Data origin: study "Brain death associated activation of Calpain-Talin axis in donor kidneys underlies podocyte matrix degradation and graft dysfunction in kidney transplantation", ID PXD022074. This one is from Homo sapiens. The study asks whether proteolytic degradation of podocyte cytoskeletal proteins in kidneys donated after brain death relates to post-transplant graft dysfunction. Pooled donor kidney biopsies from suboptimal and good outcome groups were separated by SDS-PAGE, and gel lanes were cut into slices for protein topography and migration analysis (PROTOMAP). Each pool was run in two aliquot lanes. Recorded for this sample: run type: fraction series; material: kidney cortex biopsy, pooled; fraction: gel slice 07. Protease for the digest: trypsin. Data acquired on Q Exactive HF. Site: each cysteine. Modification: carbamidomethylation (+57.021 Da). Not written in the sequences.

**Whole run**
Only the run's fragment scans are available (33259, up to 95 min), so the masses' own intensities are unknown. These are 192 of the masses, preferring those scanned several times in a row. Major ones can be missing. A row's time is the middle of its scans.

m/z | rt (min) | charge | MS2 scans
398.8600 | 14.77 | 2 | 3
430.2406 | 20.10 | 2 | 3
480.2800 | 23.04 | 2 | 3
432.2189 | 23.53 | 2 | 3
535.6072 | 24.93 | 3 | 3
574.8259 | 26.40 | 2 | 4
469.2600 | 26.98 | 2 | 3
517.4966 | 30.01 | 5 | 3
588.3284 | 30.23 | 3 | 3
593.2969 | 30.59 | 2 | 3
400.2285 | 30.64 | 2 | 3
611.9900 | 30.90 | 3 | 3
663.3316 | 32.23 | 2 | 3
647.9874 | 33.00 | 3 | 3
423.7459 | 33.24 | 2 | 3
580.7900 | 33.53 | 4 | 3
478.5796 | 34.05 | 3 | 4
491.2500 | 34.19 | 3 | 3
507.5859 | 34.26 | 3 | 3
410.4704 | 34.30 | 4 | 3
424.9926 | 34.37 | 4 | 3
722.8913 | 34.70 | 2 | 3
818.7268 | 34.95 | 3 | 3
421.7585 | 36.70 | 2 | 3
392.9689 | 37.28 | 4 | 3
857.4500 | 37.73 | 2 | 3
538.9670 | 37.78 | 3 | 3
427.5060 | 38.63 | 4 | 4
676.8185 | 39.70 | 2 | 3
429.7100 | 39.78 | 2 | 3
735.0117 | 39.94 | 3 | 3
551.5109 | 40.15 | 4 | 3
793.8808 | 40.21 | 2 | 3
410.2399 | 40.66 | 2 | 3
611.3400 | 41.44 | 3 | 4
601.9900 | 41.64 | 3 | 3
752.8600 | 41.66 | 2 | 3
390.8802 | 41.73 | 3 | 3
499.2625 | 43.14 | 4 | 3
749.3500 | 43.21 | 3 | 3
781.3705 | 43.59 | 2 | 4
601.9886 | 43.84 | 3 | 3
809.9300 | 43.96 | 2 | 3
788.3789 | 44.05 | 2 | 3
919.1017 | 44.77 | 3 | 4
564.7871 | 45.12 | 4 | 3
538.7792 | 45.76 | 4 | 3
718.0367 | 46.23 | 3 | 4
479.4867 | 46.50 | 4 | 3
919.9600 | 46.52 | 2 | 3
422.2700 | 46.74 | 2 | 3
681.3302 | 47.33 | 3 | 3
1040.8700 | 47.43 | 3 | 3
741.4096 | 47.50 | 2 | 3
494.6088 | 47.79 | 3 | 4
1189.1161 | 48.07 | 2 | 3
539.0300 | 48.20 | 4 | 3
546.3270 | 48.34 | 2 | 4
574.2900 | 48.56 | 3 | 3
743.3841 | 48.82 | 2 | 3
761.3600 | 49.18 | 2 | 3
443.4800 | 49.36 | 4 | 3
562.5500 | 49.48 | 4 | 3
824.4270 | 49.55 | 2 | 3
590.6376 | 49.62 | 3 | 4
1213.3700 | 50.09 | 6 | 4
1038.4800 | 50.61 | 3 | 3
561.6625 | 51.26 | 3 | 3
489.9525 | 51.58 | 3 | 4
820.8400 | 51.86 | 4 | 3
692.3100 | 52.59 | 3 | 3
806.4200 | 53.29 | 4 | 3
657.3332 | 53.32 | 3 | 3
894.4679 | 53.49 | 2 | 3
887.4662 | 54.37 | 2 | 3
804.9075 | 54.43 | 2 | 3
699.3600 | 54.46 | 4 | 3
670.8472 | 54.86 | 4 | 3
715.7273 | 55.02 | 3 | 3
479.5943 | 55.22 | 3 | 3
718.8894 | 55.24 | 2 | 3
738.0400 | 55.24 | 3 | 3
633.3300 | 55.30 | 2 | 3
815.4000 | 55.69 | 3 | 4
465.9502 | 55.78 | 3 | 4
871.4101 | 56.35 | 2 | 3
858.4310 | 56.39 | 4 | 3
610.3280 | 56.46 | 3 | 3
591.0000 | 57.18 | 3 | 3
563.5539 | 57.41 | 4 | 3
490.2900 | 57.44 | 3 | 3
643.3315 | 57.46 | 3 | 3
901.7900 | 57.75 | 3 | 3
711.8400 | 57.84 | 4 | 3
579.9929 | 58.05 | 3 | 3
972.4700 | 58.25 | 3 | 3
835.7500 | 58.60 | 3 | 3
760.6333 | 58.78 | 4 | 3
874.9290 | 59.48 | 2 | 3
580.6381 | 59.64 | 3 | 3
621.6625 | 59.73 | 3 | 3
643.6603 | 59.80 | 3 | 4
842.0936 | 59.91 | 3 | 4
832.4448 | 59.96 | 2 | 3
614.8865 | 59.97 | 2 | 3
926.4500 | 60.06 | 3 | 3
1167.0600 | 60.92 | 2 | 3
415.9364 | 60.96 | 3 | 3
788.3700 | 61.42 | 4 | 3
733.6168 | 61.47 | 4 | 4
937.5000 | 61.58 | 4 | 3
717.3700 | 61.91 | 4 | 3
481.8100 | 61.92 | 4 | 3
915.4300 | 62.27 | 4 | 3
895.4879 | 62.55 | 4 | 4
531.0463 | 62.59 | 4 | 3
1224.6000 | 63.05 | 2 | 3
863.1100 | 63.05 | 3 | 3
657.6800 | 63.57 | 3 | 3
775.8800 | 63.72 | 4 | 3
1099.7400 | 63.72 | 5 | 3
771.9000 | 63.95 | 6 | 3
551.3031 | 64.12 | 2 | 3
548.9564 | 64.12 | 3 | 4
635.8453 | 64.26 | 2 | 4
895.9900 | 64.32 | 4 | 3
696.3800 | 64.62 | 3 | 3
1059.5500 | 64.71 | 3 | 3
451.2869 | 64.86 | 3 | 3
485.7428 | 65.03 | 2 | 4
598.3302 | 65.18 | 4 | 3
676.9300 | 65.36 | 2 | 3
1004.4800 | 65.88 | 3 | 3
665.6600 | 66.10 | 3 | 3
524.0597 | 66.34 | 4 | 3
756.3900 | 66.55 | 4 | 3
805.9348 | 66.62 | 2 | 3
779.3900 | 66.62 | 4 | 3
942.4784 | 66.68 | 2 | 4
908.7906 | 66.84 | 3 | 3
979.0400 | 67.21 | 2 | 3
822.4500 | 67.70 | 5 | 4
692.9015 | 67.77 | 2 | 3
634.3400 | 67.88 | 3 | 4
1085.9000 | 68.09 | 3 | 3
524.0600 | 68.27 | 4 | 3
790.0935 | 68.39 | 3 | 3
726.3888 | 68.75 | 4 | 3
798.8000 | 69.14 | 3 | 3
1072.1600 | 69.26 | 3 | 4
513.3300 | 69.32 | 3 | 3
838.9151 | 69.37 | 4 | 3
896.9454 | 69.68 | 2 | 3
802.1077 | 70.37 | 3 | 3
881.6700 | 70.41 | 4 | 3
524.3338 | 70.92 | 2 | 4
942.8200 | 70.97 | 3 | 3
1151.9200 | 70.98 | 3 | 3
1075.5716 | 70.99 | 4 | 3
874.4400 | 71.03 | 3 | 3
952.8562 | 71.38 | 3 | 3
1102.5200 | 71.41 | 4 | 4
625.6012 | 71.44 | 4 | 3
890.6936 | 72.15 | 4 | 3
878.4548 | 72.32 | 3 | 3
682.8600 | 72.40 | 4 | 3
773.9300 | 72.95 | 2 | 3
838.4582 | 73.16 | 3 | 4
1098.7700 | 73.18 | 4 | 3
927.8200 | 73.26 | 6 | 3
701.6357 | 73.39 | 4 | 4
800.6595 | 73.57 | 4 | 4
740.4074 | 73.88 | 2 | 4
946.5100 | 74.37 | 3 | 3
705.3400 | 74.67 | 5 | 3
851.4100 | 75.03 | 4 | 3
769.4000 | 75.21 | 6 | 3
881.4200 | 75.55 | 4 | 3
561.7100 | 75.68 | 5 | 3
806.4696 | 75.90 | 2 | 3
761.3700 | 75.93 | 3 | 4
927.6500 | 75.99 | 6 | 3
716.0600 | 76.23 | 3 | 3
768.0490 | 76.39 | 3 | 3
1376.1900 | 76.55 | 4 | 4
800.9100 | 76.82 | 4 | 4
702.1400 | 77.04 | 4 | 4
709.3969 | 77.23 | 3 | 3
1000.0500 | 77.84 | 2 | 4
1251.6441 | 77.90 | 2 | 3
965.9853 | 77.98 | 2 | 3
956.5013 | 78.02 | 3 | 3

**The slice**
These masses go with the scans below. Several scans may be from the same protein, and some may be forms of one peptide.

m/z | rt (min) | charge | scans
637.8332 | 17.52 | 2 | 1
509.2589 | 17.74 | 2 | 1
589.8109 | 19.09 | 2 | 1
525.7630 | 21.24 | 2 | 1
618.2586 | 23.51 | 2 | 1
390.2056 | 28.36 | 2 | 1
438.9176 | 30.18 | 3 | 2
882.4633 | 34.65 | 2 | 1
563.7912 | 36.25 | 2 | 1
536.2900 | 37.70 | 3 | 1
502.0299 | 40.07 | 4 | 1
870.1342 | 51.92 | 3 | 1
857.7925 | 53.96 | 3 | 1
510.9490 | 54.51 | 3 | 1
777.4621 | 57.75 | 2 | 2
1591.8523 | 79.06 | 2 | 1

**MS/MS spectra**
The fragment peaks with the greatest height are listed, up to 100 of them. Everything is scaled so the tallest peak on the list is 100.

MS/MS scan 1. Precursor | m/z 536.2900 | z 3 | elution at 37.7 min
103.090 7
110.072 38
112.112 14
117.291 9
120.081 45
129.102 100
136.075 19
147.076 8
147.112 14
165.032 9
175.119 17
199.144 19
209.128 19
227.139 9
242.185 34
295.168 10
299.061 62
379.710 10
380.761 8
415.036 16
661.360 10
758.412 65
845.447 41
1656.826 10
Ions assigned:
147.112 → y1
242.185 → b2
758.412 → b7
379.710 → b7++
845.447 → b8
129.102 → y1-H2O
Peptide call: KLMSLANSSEGKVDK
Probability correct: 0.90
From: Thyroid receptor-interacting protein 11 (TRIP11, Q15643)

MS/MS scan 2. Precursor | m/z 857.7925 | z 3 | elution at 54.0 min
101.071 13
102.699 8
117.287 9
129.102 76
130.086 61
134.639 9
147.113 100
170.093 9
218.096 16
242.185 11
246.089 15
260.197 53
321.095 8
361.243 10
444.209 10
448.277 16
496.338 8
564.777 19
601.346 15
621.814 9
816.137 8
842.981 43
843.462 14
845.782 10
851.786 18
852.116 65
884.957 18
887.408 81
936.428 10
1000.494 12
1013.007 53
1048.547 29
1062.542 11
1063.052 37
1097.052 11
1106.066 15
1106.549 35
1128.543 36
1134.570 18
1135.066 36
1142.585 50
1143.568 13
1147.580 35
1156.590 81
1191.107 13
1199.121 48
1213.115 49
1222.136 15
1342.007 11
Ions assigned:
147.113 → y1
260.197 → y2
361.243 → y3
448.277 → y4
601.346 → y10++
842.981 → y14++
246.089 → b2
887.408 → b7
444.209 → b7++
1000.494 → b8
1128.543 → b9
564.777 → b9++
884.957 → b14++
1013.007 → b16++
1062.542 → b17++
1106.066 → b18++
1156.590 → b19++
1213.115 → b20++
129.102 → y1-H2O
130.086 → y1-NH3
242.185 → y2-H2O
1097.052 → b18-H2O++
1147.580 → b19-H2O++
218.096 → a2
851.786 → prec-H2O+++
852.116 → prec-NH3+++
101.071 → Q immonium
Peptide call: NMIREQDLQLEELRQQVSTLK
Probability correct: 0.99
From: General vesicular transport factor p115 (USO1, O60763)

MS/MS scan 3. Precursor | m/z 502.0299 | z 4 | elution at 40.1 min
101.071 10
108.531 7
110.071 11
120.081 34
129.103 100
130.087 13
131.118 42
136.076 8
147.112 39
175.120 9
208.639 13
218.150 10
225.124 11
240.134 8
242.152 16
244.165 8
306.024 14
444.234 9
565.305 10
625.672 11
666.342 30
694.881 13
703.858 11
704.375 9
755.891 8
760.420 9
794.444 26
Ions assigned:
147.112 → y1
218.150 → y2
565.305 → y5
666.342 → y6
794.444 → y7
242.152 → b2
129.103 → y1-H2O
130.087 → y1-NH3
694.881 → y12-NH3++
225.124 → b2-NH3
101.071 → Q immonium
120.081 → F immonium
Peptide call: LQTEKQELLQKTEAFAK
Probability correct: 0.90
From: General vesicular transport factor p115 (USO1, O60763)

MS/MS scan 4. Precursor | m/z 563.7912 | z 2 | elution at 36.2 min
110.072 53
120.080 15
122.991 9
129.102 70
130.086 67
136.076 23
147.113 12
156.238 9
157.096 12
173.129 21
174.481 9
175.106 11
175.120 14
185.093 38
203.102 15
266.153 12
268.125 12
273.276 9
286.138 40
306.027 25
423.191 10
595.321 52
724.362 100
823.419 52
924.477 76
Ions assigned:
175.120 → y1
595.321 → y5
724.362 → y6
823.419 → y7
924.477 → y8
203.102 → b2
185.093 → b2-H2O
286.138 → b3-H2O
175.106 → a2
120.080 → F immonium
Peptide call: TTTVESSFVR
Probability correct: 0.99
From: Smoothelin (SMTN, P53814)

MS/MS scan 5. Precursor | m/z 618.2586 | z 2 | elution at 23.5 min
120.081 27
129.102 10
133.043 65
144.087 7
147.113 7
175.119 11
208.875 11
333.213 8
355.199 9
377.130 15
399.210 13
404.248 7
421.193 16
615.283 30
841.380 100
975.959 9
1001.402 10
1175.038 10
Ions assigned:
175.119 → y1
399.210 → y3
615.283 → y5
841.380 → y7
421.193 → y7++
1001.402 → y8
377.130 → b3-H2O
120.081 → F immonium
133.043 → C(cam) immonium
Peptide call: FSCPETDSHR
Probability correct: 0.99
From: Carnitine O-palmitoyltransferase 1, liver isoform (CPT1A, P50416)

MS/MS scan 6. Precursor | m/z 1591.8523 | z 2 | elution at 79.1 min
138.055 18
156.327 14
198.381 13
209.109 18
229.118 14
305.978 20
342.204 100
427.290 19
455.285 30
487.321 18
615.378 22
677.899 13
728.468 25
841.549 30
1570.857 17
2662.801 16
Ions assigned:
487.321 → y4
615.378 → y5
728.468 → y6
841.549 → y7
1570.857 → y13
342.204 → b3
455.285 → b4
427.290 → a4
229.118 → internal LD
Peptide call: LLDIISEEGNSDGGIVVEDCLILLQNLLK
Probability correct: 0.90
From: General vesicular transport factor p115 (USO1, O60763)

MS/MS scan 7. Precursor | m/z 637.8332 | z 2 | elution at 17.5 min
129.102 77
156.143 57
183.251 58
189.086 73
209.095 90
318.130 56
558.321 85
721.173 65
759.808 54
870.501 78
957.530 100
Ions assigned:
558.321 → y5
870.501 → y8
957.530 → y9
189.086 → b2
318.130 → b3
129.102 → y1-H2O
Peptide call: TSESPSKPGEKK
Probability correct: 0.90
From: Isoform 5 of Calpastatin (CAST, P20810-5)

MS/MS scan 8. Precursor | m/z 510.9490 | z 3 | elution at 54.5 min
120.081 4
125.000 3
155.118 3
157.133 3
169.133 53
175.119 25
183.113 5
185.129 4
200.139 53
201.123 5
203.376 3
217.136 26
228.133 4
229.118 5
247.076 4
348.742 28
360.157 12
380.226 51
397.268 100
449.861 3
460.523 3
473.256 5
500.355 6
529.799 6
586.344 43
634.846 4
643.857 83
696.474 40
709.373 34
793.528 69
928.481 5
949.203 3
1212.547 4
Ions assigned:
175.119 → y1
380.226 → y6++
473.256 → y8++
529.799 → y9++
586.344 → y10++
643.857 → y11++
709.373 → y12++
360.157 → b3
928.481 → y8-NH3
634.846 → y11-H2O++
217.136 → a2
157.133 → internal LA-CO
185.129 → internal LA
201.123 → internal DL-CO
229.118 → internal DL
247.076 → internal MD
Peptide call: LMDLLADSREVIR
Probability correct: 0.99
From: General vesicular transport factor p115 (USO1, O60763)

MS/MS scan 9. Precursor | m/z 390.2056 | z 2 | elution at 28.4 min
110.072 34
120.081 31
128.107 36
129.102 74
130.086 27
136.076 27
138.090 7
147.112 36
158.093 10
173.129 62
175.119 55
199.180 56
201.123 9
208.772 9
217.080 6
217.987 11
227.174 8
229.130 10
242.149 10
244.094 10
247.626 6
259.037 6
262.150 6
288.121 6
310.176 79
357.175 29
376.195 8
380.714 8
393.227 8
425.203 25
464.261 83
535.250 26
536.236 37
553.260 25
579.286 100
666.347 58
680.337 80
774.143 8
Ions assigned:
175.119 → y1
393.227 → y3
464.261 → y4
579.286 → y5
680.337 → y6
201.123 → b2
158.093 → y1-NH3
229.130 → y2-NH3
376.195 → y3-NH3
173.129 → a2
217.080 → internal TD
288.121 → internal TDA
120.081 → F immonium
Peptide call: VTDAFAR
Probability correct: 0.98
From: Aftiphilin (AFTPH, Q6ULP2)

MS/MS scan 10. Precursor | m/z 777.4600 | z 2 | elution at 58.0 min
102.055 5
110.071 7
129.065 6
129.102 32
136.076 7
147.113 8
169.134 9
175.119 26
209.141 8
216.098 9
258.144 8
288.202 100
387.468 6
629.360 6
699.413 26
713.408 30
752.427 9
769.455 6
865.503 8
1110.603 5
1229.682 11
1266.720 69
Ions assigned:
175.119 → y1
288.202 → y2
699.413 → y12++
1266.720 → b12
129.102 → a2
Peptide call: GVPTGFILPIRDIR
Probability correct: 0.85
From: C-1-tetrahydrofolate synthase, cytoplasmic (MTHFD1, P11586)

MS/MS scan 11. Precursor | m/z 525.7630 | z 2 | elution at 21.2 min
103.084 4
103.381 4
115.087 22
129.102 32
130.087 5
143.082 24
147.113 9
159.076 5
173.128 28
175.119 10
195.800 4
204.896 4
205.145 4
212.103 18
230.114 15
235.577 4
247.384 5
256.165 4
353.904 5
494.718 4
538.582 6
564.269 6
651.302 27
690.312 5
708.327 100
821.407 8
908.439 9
Ions assigned:
175.119 → y1
564.269 → y5
651.302 → y6
708.327 → y7
821.407 → y8
908.439 → y9
143.082 → b2
230.114 → b3
690.312 → y7-H2O
212.103 → b3-H2O
115.087 → a2
159.076 → internal AS
Peptide call: AASLGSSQSSR
Probability correct: 0.99
From: Isoform 5 of Calpastatin (CAST, P20810-5)

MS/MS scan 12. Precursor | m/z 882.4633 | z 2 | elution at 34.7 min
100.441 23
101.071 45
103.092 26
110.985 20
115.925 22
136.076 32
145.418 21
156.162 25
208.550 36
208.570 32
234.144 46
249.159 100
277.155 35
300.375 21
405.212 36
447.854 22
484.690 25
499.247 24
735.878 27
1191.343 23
Ions assigned:
234.144 → y2
277.155 → b2
405.212 → b3
735.878 → y12-NH3++
249.159 → a2
499.247 → internal LQQE
101.071 → Q immonium
136.076 → Y immonium
Peptide call: YLQLQQEKEQELSK
Probability correct: 0.60
From: Golgi integral membrane protein 4 (GOLIM4, O00461), if the peptide is right

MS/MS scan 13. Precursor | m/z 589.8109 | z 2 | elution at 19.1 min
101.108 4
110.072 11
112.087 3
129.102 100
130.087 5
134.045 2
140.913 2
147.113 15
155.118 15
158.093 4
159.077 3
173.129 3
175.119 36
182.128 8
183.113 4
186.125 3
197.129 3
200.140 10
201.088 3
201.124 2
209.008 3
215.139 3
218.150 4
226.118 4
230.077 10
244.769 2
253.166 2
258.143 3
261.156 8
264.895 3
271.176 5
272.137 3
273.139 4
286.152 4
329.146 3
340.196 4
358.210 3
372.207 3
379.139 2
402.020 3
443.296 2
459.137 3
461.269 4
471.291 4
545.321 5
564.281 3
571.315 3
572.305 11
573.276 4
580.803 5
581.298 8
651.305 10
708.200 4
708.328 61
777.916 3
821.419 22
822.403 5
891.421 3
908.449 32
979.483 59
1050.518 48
Relative to scan 11, the neutral mass is about 128.10 Da heavier. Shared peaks include scan 11's y1, y5, y6, y7, y8 and y9. Shifted by that mass: that scan's b2 to 271.176 (b3 here), b3 to 358.210 (b4 here).
Ions assigned:
175.119 → y1
564.281 → y5
651.305 → y6
708.328 → y7
821.419 → y8
908.449 → y9
979.483 → y10
1050.518 → y11
200.140 → b2
271.176 → b3
358.210 → b4
471.291 → b5
158.093 → y1-NH3
891.421 → y9-NH3
182.128 → b2-H2O
183.113 → b2-NH3
253.166 → b3-H2O
340.196 → b4-H2O
101.108 → a1
443.296 → a5
580.803 → prec-H2O++
581.298 → prec-NH3++
159.077 → internal AS
173.129 → internal SL-CO
201.124 → internal SL
258.143 → internal SLG
112.087 → R-NH3 immonium
Peptide call: KAASLGSSQSSR
Probability correct: 0.99
From: Isoform 5 of Calpastatin (CAST, P20810-5)

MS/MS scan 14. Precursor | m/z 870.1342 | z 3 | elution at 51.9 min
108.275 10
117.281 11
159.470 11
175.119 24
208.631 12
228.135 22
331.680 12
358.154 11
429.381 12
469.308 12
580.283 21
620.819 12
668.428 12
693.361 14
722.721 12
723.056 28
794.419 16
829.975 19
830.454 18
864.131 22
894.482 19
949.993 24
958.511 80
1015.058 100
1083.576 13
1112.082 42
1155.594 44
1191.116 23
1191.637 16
Ions assigned:
175.119 → y1
829.975 → y15++
894.482 → y16++
958.511 → y17++
1015.058 → y18++
1083.576 → y19++
1112.082 → y20++
1155.594 → y21++
1191.116 → y22++
794.419 → y22+++
228.135 → b3
580.283 → b7
693.361 → b8
949.993 → y17-NH3++
864.131 → prec-H2O+++
Peptide call: GAVASGHLQESATSVQTALLNRLER
Probability correct: 0.90
From: Aftiphilin (AFTPH, Q6ULP2)

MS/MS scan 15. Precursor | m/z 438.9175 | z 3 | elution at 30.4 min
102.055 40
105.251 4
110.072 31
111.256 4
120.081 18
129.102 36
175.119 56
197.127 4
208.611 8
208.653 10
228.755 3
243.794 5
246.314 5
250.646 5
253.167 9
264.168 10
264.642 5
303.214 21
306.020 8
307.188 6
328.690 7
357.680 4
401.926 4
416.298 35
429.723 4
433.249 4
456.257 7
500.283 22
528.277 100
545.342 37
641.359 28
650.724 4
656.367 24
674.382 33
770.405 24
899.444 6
Ions assigned:
175.119 → y1
303.214 → y2
416.298 → y3
208.653 → y3++
545.342 → y4
674.382 → y5
528.277 → b4
264.642 → b4++
641.359 → b5
770.405 → b6
899.444 → b7
264.168 → y4-H2O++
656.367 → y5-H2O
328.690 → y5-H2O++
253.167 → b2-NH3
500.283 → a4
102.055 → E immonium
Peptide call: LREEIEELKR
Probability correct: 0.99
From: General vesicular transport factor p115 (USO1, O60763)

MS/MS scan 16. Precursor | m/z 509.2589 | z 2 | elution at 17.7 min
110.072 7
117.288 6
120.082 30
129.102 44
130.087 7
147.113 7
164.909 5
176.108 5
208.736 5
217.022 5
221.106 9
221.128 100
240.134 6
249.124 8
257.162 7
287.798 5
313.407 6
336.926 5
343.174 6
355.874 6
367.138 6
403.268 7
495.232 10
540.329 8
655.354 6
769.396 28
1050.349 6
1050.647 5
Ions assigned:
147.113 → y1
403.268 → y3
540.329 → y4
655.354 → y5
769.396 → y6
249.124 → b2
129.102 → y1-H2O
130.087 → y1-NH3
257.162 → y2-H2O
221.128 → a2
367.138 → internal NDH
495.232 → internal NDHK
110.072 → H immonium
120.082 → F immonium
Peptide call: TFNDHKQK
Probability correct: 0.99
From: Golgi integral membrane protein 4 (GOLIM4, O00461)

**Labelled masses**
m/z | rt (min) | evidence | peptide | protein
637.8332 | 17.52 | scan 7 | TSESPSKPGEKK | CAST
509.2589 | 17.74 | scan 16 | TFNDHKQK | GOLIM4
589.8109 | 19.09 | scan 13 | KAASLGSSQSSR | CAST
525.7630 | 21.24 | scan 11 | AASLGSSQSSR | CAST
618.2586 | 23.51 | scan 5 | FSCPETDSHR | CPT1A
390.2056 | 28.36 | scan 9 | VTDAFAR | AFTPH
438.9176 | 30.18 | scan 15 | LREEIEELKR | USO1
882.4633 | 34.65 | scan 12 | YLQLQQEKEQELSK (uncertain) | GOLIM4, if the peptide is right
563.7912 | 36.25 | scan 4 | TTTVESSFVR | SMTN
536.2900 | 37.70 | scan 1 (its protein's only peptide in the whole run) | KLMSLANSSEGKVDK | TRIP11 (rests on one peptide)
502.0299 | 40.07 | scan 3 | LQTEKQELLQKTEAFAK | USO1
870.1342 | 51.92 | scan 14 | GAVASGHLQESATSVQTALLNRLER | AFTPH
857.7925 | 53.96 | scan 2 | NMIREQDLQLEELRQQVSTLK | USO1
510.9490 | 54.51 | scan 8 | LMDLLADSREVIR | USO1
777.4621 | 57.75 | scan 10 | GVPTGFILPIRDIR | MTHFD1
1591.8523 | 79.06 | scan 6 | LLDIISEEGNSDGGIVVEDCLILLQNLLK | USO1

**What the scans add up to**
- Scans 2, 3, 6, 8 and 15: 5 peptides of General vesicular transport factor p115 (USO1, O60763). These scans cover residues 171-183, 213-241, 657-677, 735-744 and 811-827 of its 962 residues.
- Scans 7, 11 and 13: 3 peptides of Isoform 5 of Calpastatin (CAST, P20810-5). These scans cover residues 31-42 and 48-59 of its 756 residues.
- Scans 9 and 14: 2 peptides of Aftiphilin (AFTPH, Q6ULP2). These scans cover residues 630-654 and 869-875 of its 936 residues.